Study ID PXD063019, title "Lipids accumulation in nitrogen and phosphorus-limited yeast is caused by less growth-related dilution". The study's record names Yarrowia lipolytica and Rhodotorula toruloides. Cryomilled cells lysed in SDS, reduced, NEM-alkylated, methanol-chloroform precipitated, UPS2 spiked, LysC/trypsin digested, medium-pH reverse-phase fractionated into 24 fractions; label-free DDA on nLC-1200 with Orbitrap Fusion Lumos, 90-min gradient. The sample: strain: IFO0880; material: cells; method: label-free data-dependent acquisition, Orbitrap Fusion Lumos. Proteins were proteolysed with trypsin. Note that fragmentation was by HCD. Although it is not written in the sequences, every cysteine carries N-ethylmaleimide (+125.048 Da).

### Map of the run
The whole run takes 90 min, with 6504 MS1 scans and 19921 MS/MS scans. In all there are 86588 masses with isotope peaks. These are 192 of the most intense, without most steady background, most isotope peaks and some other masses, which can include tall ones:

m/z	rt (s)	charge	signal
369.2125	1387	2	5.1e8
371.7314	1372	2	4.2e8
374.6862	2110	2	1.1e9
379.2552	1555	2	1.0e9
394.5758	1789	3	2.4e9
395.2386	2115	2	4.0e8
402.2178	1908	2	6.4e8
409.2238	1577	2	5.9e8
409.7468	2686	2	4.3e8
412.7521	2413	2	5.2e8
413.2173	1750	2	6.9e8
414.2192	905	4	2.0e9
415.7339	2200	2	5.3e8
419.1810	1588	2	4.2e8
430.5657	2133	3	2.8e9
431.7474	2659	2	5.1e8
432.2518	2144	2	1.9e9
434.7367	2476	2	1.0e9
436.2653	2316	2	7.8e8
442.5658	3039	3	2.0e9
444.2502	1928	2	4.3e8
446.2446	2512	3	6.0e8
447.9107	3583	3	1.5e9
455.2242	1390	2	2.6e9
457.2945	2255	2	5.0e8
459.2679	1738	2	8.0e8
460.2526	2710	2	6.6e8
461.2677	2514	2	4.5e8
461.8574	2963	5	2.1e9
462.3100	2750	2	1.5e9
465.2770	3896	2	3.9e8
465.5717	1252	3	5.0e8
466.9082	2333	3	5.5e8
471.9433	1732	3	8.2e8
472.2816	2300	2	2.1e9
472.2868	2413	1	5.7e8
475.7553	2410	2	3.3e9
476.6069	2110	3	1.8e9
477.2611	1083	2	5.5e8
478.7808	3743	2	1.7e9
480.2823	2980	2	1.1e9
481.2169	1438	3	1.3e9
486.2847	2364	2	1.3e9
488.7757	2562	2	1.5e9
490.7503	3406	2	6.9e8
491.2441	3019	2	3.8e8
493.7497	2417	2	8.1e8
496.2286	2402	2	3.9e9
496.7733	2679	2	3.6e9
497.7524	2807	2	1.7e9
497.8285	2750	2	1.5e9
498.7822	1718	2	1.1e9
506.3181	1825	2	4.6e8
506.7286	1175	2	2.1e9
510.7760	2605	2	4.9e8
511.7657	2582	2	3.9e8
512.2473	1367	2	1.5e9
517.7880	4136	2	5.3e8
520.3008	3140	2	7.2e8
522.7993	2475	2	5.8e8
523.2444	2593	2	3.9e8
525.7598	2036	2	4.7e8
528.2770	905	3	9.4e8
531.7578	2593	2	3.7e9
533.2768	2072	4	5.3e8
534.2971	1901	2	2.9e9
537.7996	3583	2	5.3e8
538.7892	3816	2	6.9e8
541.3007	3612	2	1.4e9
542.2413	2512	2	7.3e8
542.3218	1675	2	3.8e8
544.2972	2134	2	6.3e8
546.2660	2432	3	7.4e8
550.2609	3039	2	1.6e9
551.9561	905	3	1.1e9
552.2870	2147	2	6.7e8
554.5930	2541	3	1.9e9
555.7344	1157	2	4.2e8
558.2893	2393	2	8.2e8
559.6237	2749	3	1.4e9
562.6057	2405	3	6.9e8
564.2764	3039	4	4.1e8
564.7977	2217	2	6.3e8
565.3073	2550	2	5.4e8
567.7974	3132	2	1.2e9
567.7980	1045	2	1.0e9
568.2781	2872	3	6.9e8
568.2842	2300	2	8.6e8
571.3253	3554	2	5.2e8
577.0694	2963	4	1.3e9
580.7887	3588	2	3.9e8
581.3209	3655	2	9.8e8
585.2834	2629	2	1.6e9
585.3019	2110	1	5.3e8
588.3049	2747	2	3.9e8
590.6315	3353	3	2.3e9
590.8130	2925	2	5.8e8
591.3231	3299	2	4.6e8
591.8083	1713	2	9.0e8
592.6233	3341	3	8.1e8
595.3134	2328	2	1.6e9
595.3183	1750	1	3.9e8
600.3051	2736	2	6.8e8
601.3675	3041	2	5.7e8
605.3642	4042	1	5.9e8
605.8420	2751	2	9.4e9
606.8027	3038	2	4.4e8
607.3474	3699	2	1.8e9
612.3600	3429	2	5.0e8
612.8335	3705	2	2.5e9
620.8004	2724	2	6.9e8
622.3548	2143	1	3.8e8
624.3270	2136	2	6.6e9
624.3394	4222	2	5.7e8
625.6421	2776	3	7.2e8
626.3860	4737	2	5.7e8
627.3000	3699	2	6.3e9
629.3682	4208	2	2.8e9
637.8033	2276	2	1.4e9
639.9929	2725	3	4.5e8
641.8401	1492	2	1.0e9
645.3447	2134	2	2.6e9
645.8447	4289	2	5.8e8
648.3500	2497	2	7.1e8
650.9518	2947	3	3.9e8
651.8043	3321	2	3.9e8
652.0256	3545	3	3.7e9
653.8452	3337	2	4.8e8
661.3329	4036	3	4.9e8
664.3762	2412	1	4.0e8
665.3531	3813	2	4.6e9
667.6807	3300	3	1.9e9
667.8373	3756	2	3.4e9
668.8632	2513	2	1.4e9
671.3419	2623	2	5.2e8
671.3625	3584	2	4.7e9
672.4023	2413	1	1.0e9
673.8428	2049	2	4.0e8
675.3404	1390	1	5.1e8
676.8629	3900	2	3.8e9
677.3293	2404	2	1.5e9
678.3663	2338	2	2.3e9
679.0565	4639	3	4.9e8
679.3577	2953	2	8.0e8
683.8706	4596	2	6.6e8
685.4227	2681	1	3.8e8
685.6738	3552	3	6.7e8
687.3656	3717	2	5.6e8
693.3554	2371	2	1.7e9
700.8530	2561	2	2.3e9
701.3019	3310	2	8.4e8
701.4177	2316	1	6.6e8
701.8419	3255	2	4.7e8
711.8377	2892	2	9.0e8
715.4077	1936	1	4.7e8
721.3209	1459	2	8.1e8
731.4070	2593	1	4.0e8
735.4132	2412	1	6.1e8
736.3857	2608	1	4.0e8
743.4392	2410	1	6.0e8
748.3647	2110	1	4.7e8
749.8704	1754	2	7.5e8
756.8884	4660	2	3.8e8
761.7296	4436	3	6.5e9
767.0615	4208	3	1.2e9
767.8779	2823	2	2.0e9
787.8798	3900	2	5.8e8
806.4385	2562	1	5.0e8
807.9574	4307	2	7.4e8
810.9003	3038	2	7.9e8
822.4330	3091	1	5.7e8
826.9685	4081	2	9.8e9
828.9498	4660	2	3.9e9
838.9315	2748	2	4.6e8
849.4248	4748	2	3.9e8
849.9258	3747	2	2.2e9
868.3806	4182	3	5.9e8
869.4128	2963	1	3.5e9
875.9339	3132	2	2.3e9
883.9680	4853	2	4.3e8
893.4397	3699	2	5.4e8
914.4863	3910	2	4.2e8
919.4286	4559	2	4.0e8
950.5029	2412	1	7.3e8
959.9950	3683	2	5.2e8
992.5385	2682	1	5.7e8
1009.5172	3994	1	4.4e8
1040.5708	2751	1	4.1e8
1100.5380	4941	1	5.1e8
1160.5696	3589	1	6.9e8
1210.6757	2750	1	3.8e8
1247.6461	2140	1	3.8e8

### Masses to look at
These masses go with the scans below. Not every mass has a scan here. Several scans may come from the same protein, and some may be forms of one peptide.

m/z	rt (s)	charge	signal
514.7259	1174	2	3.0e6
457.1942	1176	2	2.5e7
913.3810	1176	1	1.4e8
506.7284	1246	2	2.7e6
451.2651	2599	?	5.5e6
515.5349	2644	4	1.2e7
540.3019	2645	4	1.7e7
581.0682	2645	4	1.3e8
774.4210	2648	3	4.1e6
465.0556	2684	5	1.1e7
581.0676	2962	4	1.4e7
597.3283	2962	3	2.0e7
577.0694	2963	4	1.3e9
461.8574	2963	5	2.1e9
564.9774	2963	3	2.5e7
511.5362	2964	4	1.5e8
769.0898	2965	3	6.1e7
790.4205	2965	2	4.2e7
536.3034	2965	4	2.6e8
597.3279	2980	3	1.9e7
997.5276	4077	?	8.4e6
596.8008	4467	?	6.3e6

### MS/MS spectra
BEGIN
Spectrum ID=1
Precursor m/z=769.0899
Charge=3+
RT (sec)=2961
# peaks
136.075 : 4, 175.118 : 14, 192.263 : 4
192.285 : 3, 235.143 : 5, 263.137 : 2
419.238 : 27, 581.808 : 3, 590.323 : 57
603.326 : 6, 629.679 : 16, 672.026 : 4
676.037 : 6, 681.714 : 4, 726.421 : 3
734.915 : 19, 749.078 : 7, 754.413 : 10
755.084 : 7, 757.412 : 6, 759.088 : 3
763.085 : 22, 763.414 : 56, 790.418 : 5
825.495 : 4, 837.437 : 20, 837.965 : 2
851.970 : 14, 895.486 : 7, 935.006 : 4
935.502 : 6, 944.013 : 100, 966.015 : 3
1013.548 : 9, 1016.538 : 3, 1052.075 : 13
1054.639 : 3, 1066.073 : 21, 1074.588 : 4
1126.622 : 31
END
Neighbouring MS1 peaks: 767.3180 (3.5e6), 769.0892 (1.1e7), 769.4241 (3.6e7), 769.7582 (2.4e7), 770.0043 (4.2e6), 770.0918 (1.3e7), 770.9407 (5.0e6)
Potential peptides:
#1 YVRPPIVVSDVSRPHPMTVR (secure)
Annotated peaks: {"175.12": "y1 +R", "603.33": "y5", "837.44": "y7 +PH", "590.32": "y10(2+) +VSR", "790.42": "y14(2+)", "895.49": "y16(2+) +PI", "944.01": "y17(2+) +P", "629.68": "y17(3+)", "681.71": "y18(3+) +R", "263.14": "b2 +YV", "419.24": "b3 +R", "726.42": "b6 +PPI", "825.50": "b7 +V", "1126.62": "b10 +VSD", "734.92": "b13(2+) +VSR", "851.97": "b15(2+) +PH", "966.02": "b17(2+) +PM", "1016.54": "b18(2+) +T", "1066.07": "b19(2+) +V", "581.81": "y10-NH3(2+)", "935.01": "y17-H2O(2+)", "935.50": "y17-NH3(2+)", "1013.55": "y18-NH3(2+)", "235.14": "a2", "763.09": "precursor-H2O(3+)", "763.41": "precursor-NH3(3+)", "136.08": "Y immonium"}

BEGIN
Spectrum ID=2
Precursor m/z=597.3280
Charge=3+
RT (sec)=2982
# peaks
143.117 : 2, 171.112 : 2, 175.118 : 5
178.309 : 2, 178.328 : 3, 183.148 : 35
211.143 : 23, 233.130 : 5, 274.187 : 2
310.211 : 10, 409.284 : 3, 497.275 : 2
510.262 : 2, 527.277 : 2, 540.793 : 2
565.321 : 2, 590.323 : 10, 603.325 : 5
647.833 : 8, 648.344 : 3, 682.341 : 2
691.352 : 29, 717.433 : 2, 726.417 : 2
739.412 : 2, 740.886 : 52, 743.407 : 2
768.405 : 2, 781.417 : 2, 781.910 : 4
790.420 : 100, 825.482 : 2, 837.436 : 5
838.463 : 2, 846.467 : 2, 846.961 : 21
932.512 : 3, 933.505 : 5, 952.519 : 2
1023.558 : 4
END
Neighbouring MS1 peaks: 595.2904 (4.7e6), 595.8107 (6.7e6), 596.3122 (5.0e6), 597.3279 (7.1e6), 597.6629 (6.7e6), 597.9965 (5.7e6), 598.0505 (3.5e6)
Compared with scan 1, this peptide measures about 515.29 Da lighter. Shared peaks include scan 1's y1, y5, y7, y10(2+) and y14(2+). Moved by the same mass: that scan's b7 to 310.21 (b3 here).
Potential peptides:
#1 PIVVSDVSRPHPMTVR (secure)
Annotated peaks: {"175.12": "y1 +R", "274.19": "y2 +V", "603.33": "y5 +PMT", "837.44": "y7 +PH", "497.28": "y8(2+) +R", "540.79": "y9(2+) +S", "590.32": "y10(2+) +V", "647.83": "y11(2+) +D", "691.35": "y12(2+) +S", "740.89": "y13(2+) +V", "790.42": "y14(2+) +V", "846.96": "y15(2+) +I", "211.14": "b2 +PI", "310.21": "b3 +V", "409.28": "b4 +V", "682.34": "y12-H2O(2+)", "781.42": "y14-H2O(2+)", "781.91": "y14-NH3(2+)", "183.15": "a2"}

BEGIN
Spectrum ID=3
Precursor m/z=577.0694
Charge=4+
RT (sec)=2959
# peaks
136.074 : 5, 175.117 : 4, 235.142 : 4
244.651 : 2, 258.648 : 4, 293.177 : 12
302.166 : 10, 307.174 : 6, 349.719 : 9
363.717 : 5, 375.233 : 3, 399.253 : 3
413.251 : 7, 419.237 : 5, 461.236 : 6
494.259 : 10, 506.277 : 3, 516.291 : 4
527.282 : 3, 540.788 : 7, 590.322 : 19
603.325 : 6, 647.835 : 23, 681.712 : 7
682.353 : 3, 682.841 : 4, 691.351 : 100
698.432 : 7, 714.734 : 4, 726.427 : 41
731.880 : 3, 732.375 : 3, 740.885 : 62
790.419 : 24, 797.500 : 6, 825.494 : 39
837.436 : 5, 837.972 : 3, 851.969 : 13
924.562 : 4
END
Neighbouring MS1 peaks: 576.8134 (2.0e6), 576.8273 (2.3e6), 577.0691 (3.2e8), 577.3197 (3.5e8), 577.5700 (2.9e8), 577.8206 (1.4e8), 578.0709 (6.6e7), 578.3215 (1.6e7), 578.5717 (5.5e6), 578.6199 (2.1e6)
Same neutral mass as scan 1, at another charge and at about the same time. Recurring here: that scan's b7, b15(2+), y1, y5, y7, y10(2+), y14(2+) and y18(3+).
Potential peptides:
#1 YVRPPIVVSDVSRPHPMTVR (secure)
Annotated peaks: {"175.12": "y1 +R", "375.23": "y3 +TV", "506.28": "y4 +M", "603.33": "y5 +P", "302.17": "y5(2+)", "837.44": "y7 +PH", "540.79": "y9(2+) +SR", "590.32": "y10(2+) +V", "647.84": "y11(2+) +D", "691.35": "y12(2+) +S", "461.24": "y12(3+)", "740.89": "y13(2+) +V", "494.26": "y13(3+)", "790.42": "y14(2+) +V", "527.28": "y14(3+)", "681.71": "y18(3+)", "714.73": "y19(3+) +V", "419.24": "b3 +YVR", "516.29": "b4 +P", "258.65": "b4(2+)", "307.17": "b5(2+) +P", "726.43": "b6 +I", "363.72": "b6(2+)", "825.49": "b7 +V", "413.25": "b7(2+)", "924.56": "b8 +V", "851.97": "b15(2+)", "682.84": "y12-NH3(2+)", "731.88": "y13-H2O(2+)", "732.38": "y13-NH3(2+)", "235.14": "a2", "698.43": "a6", "797.50": "a7", "136.07": "Y immonium"}

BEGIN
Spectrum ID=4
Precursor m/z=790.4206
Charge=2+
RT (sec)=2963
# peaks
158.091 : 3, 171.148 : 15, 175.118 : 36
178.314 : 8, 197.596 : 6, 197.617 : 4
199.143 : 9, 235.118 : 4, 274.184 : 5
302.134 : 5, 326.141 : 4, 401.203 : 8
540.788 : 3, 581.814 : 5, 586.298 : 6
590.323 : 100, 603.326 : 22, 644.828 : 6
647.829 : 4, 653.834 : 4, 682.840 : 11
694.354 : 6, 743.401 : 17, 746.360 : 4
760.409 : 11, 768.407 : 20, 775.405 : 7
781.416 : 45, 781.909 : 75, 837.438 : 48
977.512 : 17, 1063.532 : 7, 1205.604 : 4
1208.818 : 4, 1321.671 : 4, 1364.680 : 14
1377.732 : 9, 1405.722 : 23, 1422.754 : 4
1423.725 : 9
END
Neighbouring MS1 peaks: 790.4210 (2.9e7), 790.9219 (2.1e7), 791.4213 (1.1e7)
Against scan 2, the neutral mass is about 210.14 Da lighter. The peaks in common include scan 2's y1, y2, y5, y7, y9(2+), y10(2+) and y11(2+). Shifted by that mass: scan 2's b4 to 199.14 (b2 here).
Potential peptides:
#1 VVSDVSRPHPMTVR (secure)
Annotated peaks: {"175.12": "y1 +R", "274.18": "y2 +V", "603.33": "y5 +PMT", "837.44": "y7 +PH", "540.79": "y9(2+) +SR", "590.32": "y10(2+) +V", "647.83": "y11(2+) +D", "199.14": "b2 +VV", "401.20": "b4 +SD", "743.40": "b7 +VSR", "977.51": "b9 +PH", "1205.60": "b11 +PM", "653.83": "b12(2+) +T", "1405.72": "b13 +V", "158.09": "y1-NH3", "586.30": "y5-NH3", "1063.53": "y9-NH3", "581.81": "y10-NH3(2+)", "1364.68": "y12-NH3", "682.84": "y12-NH3(2+)", "644.83": "b12-H2O(2+)", "694.35": "b13-H2O(2+)", "171.15": "a2", "1377.73": "a13", "781.42": "precursor-H2O(2+)", "781.91": "precursor-NH3(2+)", "235.12": "int PH", "302.13": "int VSD"}

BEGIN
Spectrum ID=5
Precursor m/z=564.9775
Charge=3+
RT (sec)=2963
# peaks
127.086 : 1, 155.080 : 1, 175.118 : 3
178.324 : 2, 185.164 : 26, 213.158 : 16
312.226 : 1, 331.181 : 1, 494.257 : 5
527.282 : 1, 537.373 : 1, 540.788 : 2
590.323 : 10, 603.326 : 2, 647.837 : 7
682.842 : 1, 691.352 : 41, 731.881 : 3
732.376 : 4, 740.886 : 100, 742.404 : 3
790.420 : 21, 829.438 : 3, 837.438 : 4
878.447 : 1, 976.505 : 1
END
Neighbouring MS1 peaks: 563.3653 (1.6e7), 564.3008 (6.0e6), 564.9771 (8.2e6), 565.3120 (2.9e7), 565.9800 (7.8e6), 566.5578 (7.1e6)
Relative to scan 2, this peptide measures about 97.05 Da lighter. Shared peaks include that scan's y5, y7, y9(2+), y10(2+), y11(2+), y12(2+), y13(2+) and y14(2+). Shifted by that mass: scan 2's b3 to 213.16 (b2 here), b4 to 312.23 (b3 here).
Potential peptides:
#1 IVVSDVSRPHPMTVR (secure)
Annotated peaks: {"175.12": "y1 +R", "603.33": "y5", "837.44": "y7 +PH", "540.79": "y9(2+) +SR", "590.32": "y10(2+) +V", "647.84": "y11(2+) +D", "691.35": "y12(2+) +S", "740.89": "y13(2+) +V", "494.26": "y13(3+)", "790.42": "y14(2+) +V", "527.28": "y14(3+)", "213.16": "b2 +IV", "312.23": "b3 +V", "976.51": "y8-NH3", "682.84": "y12-NH3(2+)", "731.88": "y13-H2O(2+)", "732.38": "y13-NH3(2+)", "185.16": "a2"}

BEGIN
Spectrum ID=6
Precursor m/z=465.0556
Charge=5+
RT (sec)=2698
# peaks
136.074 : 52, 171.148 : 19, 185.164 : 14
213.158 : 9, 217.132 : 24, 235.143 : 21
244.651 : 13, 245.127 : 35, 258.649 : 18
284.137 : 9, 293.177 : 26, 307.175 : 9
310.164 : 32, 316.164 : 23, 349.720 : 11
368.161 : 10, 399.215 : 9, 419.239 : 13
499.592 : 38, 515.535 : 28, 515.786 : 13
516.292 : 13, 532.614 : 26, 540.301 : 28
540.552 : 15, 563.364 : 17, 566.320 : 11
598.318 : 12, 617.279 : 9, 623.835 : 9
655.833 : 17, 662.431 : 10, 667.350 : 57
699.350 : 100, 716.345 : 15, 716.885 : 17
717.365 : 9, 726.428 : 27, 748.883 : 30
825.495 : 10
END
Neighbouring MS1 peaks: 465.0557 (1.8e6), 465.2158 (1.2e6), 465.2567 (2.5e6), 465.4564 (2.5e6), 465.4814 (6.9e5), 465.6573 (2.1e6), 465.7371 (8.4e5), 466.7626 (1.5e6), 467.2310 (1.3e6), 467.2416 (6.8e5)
Relative to scan 3, the neutral mass is about 15.99 Da heavier. The peaks in common include scan 3's b3, b4, b4(2+), b5(2+), b6 and b7. Shifted by that mass, divided by the ion's charge: scan 3's y5(2+) to 310.16, y10(2+) to 598.32, y11(2+) to 655.83, y12(2+) to 699.35, y13(2+) to 748.88.
Potential peptides:
#1 YVRPPIVVSDVSRPHPM[Oxidation]TVR (probable)
Annotated peaks: {"310.16": "y5(2+)", "598.32": "y10(2+)", "399.22": "y10(3+)", "655.83": "y11(2+) +D", "699.35": "y12(2+) +S", "748.88": "y13(2+) +V", "499.59": "y13(3+)", "532.61": "y14(3+) +V", "419.24": "b3 +YVR", "516.29": "b4 +P", "258.65": "b4(2+)", "307.18": "b5(2+) +P", "726.43": "b6 +I", "825.50": "b7 +V", "566.32": "y10-CH4SO(2+)", "623.84": "y11-CH4SO(2+)", "667.35": "y12-CH4SO(2+)", "716.89": "y13-CH4SO(2+)", "245.13": "b2-H2O", "235.14": "a2", "185.16": "int IV-CO", "213.16": "int IV", "136.07": "Y immonium"}

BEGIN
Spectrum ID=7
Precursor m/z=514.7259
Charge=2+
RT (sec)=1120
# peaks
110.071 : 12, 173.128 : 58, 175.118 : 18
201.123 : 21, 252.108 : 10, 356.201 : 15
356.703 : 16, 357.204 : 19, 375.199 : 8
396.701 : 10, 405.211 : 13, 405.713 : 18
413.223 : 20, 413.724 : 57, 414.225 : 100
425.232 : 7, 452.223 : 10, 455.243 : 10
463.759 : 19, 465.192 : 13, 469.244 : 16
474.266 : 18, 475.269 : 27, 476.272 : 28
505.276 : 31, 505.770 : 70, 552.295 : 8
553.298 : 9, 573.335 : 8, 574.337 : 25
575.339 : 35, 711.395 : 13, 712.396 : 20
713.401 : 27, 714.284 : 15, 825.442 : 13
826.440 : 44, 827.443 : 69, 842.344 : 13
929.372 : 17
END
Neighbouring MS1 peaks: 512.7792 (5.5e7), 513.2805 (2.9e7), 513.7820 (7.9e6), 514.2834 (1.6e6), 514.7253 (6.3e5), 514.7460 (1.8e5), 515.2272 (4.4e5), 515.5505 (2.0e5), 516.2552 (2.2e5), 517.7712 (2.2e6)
Potential peptides:
#1 VSQDM[Oxidation]YNR (probable)
Annotated peaks: {"175.12": "y1 +R", "452.22": "y3 +YN", "714.28": "y5 +DM[Oxidation]", "842.34": "y6 +Q", "929.37": "y7 +S", "465.19": "y7(2+)"}

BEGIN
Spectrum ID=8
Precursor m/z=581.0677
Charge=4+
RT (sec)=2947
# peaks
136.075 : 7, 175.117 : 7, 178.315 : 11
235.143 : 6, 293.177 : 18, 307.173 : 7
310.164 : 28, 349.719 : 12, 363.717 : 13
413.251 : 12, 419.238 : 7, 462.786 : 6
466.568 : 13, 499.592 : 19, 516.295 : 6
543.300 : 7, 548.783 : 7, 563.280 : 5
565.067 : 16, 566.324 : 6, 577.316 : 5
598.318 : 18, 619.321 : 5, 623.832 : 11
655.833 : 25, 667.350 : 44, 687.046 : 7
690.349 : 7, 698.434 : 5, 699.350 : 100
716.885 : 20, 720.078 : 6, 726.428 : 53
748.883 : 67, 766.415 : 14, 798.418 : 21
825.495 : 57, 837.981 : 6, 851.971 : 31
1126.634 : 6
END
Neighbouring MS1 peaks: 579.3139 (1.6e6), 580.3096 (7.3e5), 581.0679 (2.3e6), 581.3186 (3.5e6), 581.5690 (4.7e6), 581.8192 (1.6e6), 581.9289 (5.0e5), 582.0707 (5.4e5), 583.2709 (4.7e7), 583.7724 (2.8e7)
Same neutral mass as scan 6, at another charge, but 4 min later. Recurring here: that scan's b6, b7, y5(2+), y10(2+), y11(2+), y12(2+), y13(2+) and y13(3+).
Potential peptides:
#1 YVRPPIVVSDVSRPHPM[Oxidation]TVR (secure)
Annotated peaks: {"175.12": "y1 +R", "619.32": "y5", "310.16": "y5(2+)", "548.78": "y9(2+)", "598.32": "y10(2+) +V", "655.83": "y11(2+) +D", "699.35": "y12(2+) +S", "466.57": "y12(3+)", "748.88": "y13(2+) +V", "499.59": "y13(3+)", "798.42": "y14(2+) +V", "687.05": "y18(3+)", "419.24": "b3 +YVR", "516.30": "b4 +P", "307.17": "b5(2+) +P", "726.43": "b6 +I", "363.72": "b6(2+)", "825.50": "b7 +V", "413.25": "b7(2+)", "462.79": "b8(2+) +V", "851.97": "b15(2+)", "566.32": "y10-CH4SO(2+)", "623.83": "y11-CH4SO(2+)", "667.35": "y12-CH4SO(2+)", "690.35": "y12-H2O(2+)", "716.89": "y13-CH4SO(2+)", "766.42": "y14-CH4SO(2+)", "235.14": "a2", "698.43": "a6", "565.07": "precursor-CH4SO(4+)", "136.08": "Y immonium"}

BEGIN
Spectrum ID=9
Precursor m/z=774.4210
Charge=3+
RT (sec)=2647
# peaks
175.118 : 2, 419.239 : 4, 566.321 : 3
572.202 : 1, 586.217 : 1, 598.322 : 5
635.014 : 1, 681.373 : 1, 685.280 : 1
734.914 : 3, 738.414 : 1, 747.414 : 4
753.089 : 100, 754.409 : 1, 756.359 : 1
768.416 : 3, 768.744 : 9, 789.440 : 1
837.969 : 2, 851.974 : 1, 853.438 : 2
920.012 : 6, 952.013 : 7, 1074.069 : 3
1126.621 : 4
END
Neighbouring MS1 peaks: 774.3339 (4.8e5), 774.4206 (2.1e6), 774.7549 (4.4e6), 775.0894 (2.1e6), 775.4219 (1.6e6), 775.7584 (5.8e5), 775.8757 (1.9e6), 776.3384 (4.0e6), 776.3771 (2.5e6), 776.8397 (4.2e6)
Same neutral mass as scan 8, in a different charge state, but 5 min earlier. Recurring here: that scan's b3, b15(2+), y1 and y10(2+).
Potential peptides:
#1 YVRPPIVVSDVSRPHPM[Oxidation]TVR (probable)
Annotated peaks: {"175.12": "y1 +R", "853.44": "y7", "598.32": "y10(2+) +VSR", "952.01": "y17(2+)", "635.01": "y17(3+)", "419.24": "b3 +YVR", "1126.62": "b10", "734.91": "b13(2+) +VSR", "851.97": "b15(2+) +PH", "1074.07": "b19(2+)", "789.44": "y7-CH4SO", "566.32": "y10-CH4SO(2+)", "920.01": "y17-CH4SO(2+)", "753.09": "precursor-CH4SO(3+)", "768.42": "precursor-H2O(3+)", "768.74": "precursor-NH3(3+)"}

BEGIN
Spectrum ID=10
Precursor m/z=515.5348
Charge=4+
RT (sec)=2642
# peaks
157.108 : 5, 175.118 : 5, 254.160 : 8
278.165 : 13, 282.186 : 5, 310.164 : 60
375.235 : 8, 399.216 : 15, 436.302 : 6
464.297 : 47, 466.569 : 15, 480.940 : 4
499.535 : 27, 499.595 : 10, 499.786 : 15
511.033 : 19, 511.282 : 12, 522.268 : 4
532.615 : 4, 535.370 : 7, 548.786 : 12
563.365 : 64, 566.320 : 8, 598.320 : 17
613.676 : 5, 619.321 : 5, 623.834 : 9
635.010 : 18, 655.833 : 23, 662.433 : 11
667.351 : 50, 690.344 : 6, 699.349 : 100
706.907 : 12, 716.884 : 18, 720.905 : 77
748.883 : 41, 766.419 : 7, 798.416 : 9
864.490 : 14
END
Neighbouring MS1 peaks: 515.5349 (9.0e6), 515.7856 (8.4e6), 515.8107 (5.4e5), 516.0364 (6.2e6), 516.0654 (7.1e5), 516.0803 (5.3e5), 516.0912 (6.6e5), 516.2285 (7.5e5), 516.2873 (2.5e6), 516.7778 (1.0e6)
Against scan 9, this peptide measures about 262.13 Da lighter. The peaks in common include that scan's y1, y10(2+) and y17(3+). Moved by the same mass, divided by the ion's charge: scan 9's b10 to 864.49 (b8 here), b15(2+) to 720.91 (b13(2+) here).
Potential peptides:
#1 RPPIVVSDVSRPHPM[Oxidation]TVR (secure)
Annotated peaks: {"175.12": "y1 +R", "375.24": "y3 +TV", "522.27": "y4 +M[Oxidation]", "619.32": "y5 +P", "310.16": "y5(2+)", "548.79": "y9(2+)", "598.32": "y10(2+) +V", "399.22": "y10(3+)", "655.83": "y11(2+) +D", "699.35": "y12(2+) +S", "466.57": "y12(3+)", "748.88": "y13(2+) +V", "499.60": "y13(3+)", "798.42": "y14(2+) +V", "532.62": "y14(3+)", "635.01": "y17(3+) +PPI", "254.16": "b2 +RP", "464.30": "b4 +PI", "563.37": "b5 +V", "282.19": "b5(2+)", "662.43": "b6 +V", "864.49": "b8 +SD", "720.91": "b13(2+)", "480.94": "b13(3+)", "157.11": "y1-H2O", "278.17": "y5-CH4SO(2+)", "566.32": "y10-CH4SO(2+)", "623.83": "y11-CH4SO(2+)", "667.35": "y12-CH4SO(2+)", "690.34": "y12-H2O(2+)", "716.88": "y13-CH4SO(2+)", "766.42": "y14-CH4SO(2+)", "436.30": "a4", "535.37": "a5", "499.54": "precursor-CH4SO(4+)", "511.03": "precursor-H2O(4+)", "511.28": "precursor-NH3(4+)", "499.79": "precursor-CH4SO(4+)+i"}

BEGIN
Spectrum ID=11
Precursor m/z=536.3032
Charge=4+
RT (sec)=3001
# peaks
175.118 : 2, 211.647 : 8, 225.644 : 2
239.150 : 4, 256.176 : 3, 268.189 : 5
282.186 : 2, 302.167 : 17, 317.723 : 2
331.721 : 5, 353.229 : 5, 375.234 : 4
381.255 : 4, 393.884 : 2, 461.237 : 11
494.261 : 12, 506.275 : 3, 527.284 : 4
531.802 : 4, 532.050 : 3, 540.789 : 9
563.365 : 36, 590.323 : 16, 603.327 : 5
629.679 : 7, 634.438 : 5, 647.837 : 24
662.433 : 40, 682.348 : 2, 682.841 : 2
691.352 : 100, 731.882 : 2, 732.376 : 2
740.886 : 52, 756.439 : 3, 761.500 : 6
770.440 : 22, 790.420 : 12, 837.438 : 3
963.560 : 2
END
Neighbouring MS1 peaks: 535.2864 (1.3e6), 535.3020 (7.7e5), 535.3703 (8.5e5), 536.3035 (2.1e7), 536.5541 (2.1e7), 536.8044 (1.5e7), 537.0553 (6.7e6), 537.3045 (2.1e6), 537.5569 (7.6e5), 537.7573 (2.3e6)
Against scan 1, this peptide measures about 163.06 Da lighter. The two peak together, so the shorter may have broken off the longer in the ion source. Recurring here: that scan's y1, y5, y7, y10(2+), y14(2+) and y17(3+). Moved by the same mass, divided by the ion's charge: scan 1's b3 to 256.18 (b2 here), b6 to 563.37 (b5 here), b7 to 662.43 (b6 here), b10 to 963.56 (b9 here), b15(2+) to 770.44 (b14(2+) here).
Potential peptides:
#1 VRPPIVVSDVSRPHPMTVR (secure)
Annotated peaks: {"175.12": "y1 +R", "375.23": "y3 +TV", "506.28": "y4 +M", "603.33": "y5 +P", "302.17": "y5(2+)", "837.44": "y7 +PH", "540.79": "y9(2+) +SR", "590.32": "y10(2+) +V", "393.88": "y10(3+)", "647.84": "y11(2+) +D", "691.35": "y12(2+) +S", "461.24": "y12(3+)", "740.89": "y13(2+) +V", "494.26": "y13(3+)", "790.42": "y14(2+) +V", "527.28": "y14(3+)", "629.68": "y17(3+) +PPI", "256.18": "b2 +VR", "353.23": "b3 +P", "225.64": "b4(2+) +P", "563.37": "b5 +I", "282.19": "b5(2+)", "662.43": "b6 +V", "331.72": "b6(2+)", "761.50": "b7 +V", "381.26": "b7(2+)", "963.56": "b9 +SD", "770.44": "b14(2+)", "682.35": "y12-H2O(2+)", "682.84": "y12-NH3(2+)", "731.88": "y13-H2O(2+)", "732.38": "y13-NH3(2+)", "239.15": "b2-NH3", "634.44": "a6", "531.80": "precursor-H2O(4+)", "532.05": "precursor-NH3(4+)"}

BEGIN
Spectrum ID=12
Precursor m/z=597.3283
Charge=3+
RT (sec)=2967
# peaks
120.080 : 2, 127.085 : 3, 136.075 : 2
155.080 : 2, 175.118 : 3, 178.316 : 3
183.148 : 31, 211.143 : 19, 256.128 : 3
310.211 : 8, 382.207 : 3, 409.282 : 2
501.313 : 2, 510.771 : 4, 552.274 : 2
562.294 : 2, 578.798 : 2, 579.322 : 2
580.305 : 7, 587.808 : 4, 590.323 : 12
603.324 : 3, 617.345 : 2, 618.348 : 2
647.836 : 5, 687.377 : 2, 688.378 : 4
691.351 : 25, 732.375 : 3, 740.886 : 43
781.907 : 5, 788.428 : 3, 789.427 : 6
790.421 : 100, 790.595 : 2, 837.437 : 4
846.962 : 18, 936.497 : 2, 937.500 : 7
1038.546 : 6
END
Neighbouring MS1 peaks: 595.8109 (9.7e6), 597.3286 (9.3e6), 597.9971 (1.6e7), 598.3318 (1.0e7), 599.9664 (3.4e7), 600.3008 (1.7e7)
Same precursor as scan 2 and at about the same time. Shared peaks include that scan's y5, y7, y10(2+), y11(2+), y12(2+), y13(2+), y14(2+) and y15(2+).
Potential peptides:
#1 PIVVSDVSRPHPMTVR (secure)
Annotated peaks: {"175.12": "y1 +R", "603.32": "y5", "837.44": "y7 +PH", "590.32": "y10(2+) +VSR", "647.84": "y11(2+) +D", "691.35": "y12(2+) +S", "740.89": "y13(2+) +V", "790.42": "y14(2+) +V", "846.96": "y15(2+) +I", "211.14": "b2 +PI", "310.21": "b3 +V", "409.28": "b4 +V", "732.38": "y13-NH3(2+)", "781.91": "y14-NH3(2+)", "183.15": "a2"}

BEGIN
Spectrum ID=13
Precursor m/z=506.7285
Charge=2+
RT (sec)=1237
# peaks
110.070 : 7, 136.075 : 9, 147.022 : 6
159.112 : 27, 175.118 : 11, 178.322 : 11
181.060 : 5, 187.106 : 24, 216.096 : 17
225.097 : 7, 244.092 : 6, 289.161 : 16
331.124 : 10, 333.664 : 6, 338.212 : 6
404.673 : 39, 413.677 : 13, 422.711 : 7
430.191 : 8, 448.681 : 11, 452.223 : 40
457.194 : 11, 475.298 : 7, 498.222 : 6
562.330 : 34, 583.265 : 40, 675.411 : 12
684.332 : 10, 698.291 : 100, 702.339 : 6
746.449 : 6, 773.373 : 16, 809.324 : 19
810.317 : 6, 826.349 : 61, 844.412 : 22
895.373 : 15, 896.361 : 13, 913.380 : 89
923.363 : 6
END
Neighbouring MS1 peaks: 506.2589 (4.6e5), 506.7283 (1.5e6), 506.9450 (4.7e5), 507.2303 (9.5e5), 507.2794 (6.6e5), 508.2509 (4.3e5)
Relative to scan 7, this peptide measures about 15.99 Da lighter. The peaks in common include scan 7's y1 and y3. Moved by the same mass, divided by the ion's charge: scan 7's y5 to 698.29, y6 to 826.35, y7 to 913.38, y7(2+) to 457.19.
Potential peptides:
#1 VSQDMYNR (secure)
Annotated peaks: {"175.12": "y1 +R", "289.16": "y2 +N", "452.22": "y3 +Y", "583.27": "y4 +M", "698.29": "y5 +D", "826.35": "y6 +Q", "413.68": "y6(2+)", "913.38": "y7 +S", "457.19": "y7(2+)", "187.11": "b2 +VS", "430.19": "b4 +QD", "809.32": "y6-NH3", "404.67": "y6-H2O(2+)", "895.37": "y7-H2O", "896.36": "y7-NH3", "448.68": "y7-NH3(2+)", "159.11": "a2", "216.10": "int SQ", "244.09": "int QD", "331.12": "int SQD", "136.08": "Y immonium"}

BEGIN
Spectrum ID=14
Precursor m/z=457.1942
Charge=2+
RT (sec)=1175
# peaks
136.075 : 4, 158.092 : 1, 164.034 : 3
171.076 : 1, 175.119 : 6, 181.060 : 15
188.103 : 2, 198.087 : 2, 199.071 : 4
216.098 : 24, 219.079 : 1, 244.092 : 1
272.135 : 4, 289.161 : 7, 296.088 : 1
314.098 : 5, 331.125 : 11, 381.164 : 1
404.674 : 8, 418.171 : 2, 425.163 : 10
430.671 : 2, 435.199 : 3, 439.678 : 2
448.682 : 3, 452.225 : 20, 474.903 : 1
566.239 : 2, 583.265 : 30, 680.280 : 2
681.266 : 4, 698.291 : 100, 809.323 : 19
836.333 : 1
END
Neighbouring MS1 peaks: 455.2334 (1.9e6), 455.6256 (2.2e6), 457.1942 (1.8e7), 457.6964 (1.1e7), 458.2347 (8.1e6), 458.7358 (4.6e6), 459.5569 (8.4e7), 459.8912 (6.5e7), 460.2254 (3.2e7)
Against scan 13, this peptide measures about 99.07 Da lighter. Shared peaks include scan 13's y1, y2, y3, y4 and y5. Shifted by that mass: that scan's b4 to 331.13 (b3 here).
Potential peptides:
#1 SQDMYNR (secure)
Annotated peaks: {"175.12": "y1 +R", "289.16": "y2 +N", "452.23": "y3 +Y", "583.27": "y4 +M", "698.29": "y5 +D", "216.10": "b2 +SQ", "331.13": "b3 +D", "158.09": "y1-NH3", "272.14": "y2-NH3", "435.20": "y3-NH3", "566.24": "y4-NH3", "680.28": "y5-H2O", "681.27": "y5-NH3", "809.32": "y6-NH3", "404.67": "y6-H2O(2+)", "198.09": "b2-H2O", "199.07": "b2-NH3", "314.10": "b3-NH3", "188.10": "a2", "448.68": "precursor-NH3(2+)", "244.09": "int QD", "136.08": "Y immonium"}

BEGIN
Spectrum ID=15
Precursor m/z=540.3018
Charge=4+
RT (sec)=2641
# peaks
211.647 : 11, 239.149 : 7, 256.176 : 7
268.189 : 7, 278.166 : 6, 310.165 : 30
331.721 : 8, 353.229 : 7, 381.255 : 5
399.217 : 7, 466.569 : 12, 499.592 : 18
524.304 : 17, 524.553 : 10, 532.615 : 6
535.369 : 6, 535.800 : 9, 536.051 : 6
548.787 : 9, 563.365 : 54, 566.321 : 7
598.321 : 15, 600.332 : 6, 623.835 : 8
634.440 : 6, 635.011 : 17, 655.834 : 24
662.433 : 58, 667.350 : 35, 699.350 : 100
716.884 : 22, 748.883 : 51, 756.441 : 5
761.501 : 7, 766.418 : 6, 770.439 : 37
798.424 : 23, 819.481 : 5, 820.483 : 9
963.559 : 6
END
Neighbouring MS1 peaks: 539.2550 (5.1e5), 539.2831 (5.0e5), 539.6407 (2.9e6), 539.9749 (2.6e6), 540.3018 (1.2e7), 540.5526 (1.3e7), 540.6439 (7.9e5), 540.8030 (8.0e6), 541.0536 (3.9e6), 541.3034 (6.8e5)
Relative to scan 11, the neutral mass is about 15.99 Da heavier. Recurring here: that scan's b3, b5, b6, b6(2+), b7, b7(2+), b9 and b14(2+). Shifted by that mass, divided by the ion's charge: scan 11's y5(2+) to 310.17, y9(2+) to 548.79, y10(2+) to 598.32, y10(3+) to 399.22, y11(2+) to 655.83.
Potential peptides:
#1 VRPPIVVSDVSRPHPM[Oxidation]TVR (secure)
Annotated peaks: {"310.17": "y5(2+)", "548.79": "y9(2+)", "598.32": "y10(2+) +V", "399.22": "y10(3+)", "655.83": "y11(2+) +D", "699.35": "y12(2+) +S", "466.57": "y12(3+)", "748.88": "y13(2+) +V", "499.59": "y13(3+)", "798.42": "y14(2+) +V", "532.62": "y14(3+)", "635.01": "y17(3+) +PPI", "256.18": "b2 +VR", "353.23": "b3 +P", "563.37": "b5 +PI", "662.43": "b6 +V", "331.72": "b6(2+)", "761.50": "b7 +V", "381.26": "b7(2+)", "963.56": "b9 +SD", "770.44": "b14(2+)", "278.17": "y5-CH4SO(2+)", "566.32": "y10-CH4SO(2+)", "623.84": "y11-CH4SO(2+)", "667.35": "y12-CH4SO(2+)", "716.88": "y13-CH4SO(2+)", "766.42": "y14-CH4SO(2+)", "239.15": "b2-NH3", "535.37": "a5", "634.44": "a6", "524.30": "precursor-CH4SO(4+)", "535.80": "precursor-H2O(4+)", "536.05": "precursor-NH3(4+)", "524.55": "precursor-CH4SO(4+)+i"}

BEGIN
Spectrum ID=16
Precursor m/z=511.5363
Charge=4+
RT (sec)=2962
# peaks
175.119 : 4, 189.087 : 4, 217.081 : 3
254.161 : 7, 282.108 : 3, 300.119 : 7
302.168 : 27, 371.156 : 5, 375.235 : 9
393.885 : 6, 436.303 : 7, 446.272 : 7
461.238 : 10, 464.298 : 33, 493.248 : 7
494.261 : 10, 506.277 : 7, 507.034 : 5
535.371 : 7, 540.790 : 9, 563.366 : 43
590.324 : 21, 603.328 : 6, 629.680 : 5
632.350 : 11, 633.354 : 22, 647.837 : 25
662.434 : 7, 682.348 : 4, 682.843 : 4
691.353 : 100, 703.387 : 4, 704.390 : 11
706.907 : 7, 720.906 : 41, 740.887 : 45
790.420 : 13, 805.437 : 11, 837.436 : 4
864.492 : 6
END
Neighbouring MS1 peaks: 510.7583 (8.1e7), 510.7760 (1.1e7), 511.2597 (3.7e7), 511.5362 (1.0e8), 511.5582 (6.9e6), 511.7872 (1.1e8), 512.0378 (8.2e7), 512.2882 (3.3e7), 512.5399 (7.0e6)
Compared with scan 10, the neutral mass is about 15.99 Da lighter. Shared peaks include scan 10's b2, b4, b5, b6, b8, b13(2+), y1 and y3. Shifted by that mass, divided by the ion's charge: scan 10's y4 to 506.28, y5 to 603.33, y5(2+) to 302.17, y9(2+) to 540.79, y10(2+) to 590.32.
Potential peptides:
#1 RPPIVVSDVSRPHPMTVR (secure)
Annotated peaks: {"175.12": "y1 +R", "375.24": "y3 +TV", "506.28": "y4 +M", "603.33": "y5 +P", "302.17": "y5(2+)", "837.44": "y7 +PH", "540.79": "y9(2+) +SR", "590.32": "y10(2+) +V", "393.89": "y10(3+)", "647.84": "y11(2+) +D", "691.35": "y12(2+) +S", "461.24": "y12(3+)", "740.89": "y13(2+) +V", "494.26": "y13(3+)", "790.42": "y14(2+) +V", "629.68": "y17(3+) +PPI", "254.16": "b2 +RP", "464.30": "b4 +PI", "563.37": "b5 +V", "662.43": "b6 +V", "864.49": "b8 +SD", "720.91": "b13(2+)", "682.35": "y12-H2O(2+)", "682.84": "y12-NH3(2+)", "436.30": "a4", "535.37": "a5", "507.03": "precursor-H2O(4+)"}

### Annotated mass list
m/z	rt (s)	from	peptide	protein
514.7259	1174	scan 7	VSQDM[Oxidation]YNR	5-methyltetrahydropteroyltriglutamate--homocysteine S-methyltransferase (A0A2T0A131)
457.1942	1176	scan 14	SQDMYNR	5-methyltetrahydropteroyltriglutamate--homocysteine S-methyltransferase (A0A2T0A131)
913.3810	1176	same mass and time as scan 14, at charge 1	SQDMYNR	5-methyltetrahydropteroyltriglutamate--homocysteine S-methyltransferase (A0A2T0A131)
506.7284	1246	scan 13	VSQDMYNR	5-methyltetrahydropteroyltriglutamate--homocysteine S-methyltransferase (A0A2T0A131)
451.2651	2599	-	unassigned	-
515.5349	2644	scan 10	RPPIVVSDVSRPHPM[Oxidation]TVR	5-methyltetrahydropteroyltriglutamate--homocysteine S-methyltransferase (A0A2T0A131)
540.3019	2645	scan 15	VRPPIVVSDVSRPHPM[Oxidation]TVR	5-methyltetrahydropteroyltriglutamate--homocysteine S-methyltransferase (A0A2T0A131)
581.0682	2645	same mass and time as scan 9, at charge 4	YVRPPIVVSDVSRPHPM[Oxidation]TVR	5-methyltetrahydropteroyltriglutamate--homocysteine S-methyltransferase (A0A2T0A131)
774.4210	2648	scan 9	YVRPPIVVSDVSRPHPM[Oxidation]TVR	5-methyltetrahydropteroyltriglutamate--homocysteine S-methyltransferase (A0A2T0A131)
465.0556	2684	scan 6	YVRPPIVVSDVSRPHPM[Oxidation]TVR	5-methyltetrahydropteroyltriglutamate--homocysteine S-methyltransferase (A0A2T0A131)
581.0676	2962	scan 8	YVRPPIVVSDVSRPHPM[Oxidation]TVR	5-methyltetrahydropteroyltriglutamate--homocysteine S-methyltransferase (A0A2T0A131)
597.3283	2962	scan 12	PIVVSDVSRPHPMTVR	5-methyltetrahydropteroyltriglutamate--homocysteine S-methyltransferase (A0A2T0A131)
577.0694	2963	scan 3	YVRPPIVVSDVSRPHPMTVR	5-methyltetrahydropteroyltriglutamate--homocysteine S-methyltransferase (A0A2T0A131)
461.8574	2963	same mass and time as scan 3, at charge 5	YVRPPIVVSDVSRPHPMTVR	5-methyltetrahydropteroyltriglutamate--homocysteine S-methyltransferase (A0A2T0A131)
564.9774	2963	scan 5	IVVSDVSRPHPMTVR	5-methyltetrahydropteroyltriglutamate--homocysteine S-methyltransferase (A0A2T0A131)
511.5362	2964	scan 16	RPPIVVSDVSRPHPMTVR	5-methyltetrahydropteroyltriglutamate--homocysteine S-methyltransferase (A0A2T0A131)
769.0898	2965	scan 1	YVRPPIVVSDVSRPHPMTVR	5-methyltetrahydropteroyltriglutamate--homocysteine S-methyltransferase (A0A2T0A131)
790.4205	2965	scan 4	VVSDVSRPHPMTVR	5-methyltetrahydropteroyltriglutamate--homocysteine S-methyltransferase (A0A2T0A131)
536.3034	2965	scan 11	VRPPIVVSDVSRPHPMTVR	5-methyltetrahydropteroyltriglutamate--homocysteine S-methyltransferase (A0A2T0A131)
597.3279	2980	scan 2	PIVVSDVSRPHPMTVR	5-methyltetrahydropteroyltriglutamate--homocysteine S-methyltransferase (A0A2T0A131)
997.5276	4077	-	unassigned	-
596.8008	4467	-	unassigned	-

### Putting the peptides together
- Scans 1, 2, 3, 4, 5, 6, 7, 8, 9, 10, 11, 12, 13, 14, 15 and 16: 8 peptides of 5-methyltetrahydropteroyltriglutamate--homocysteine S-methyltransferase (AAT19DRAFT_9825, A0A2T0A131). These scans cover residues 410-417 and 527-546 of its 767 residues.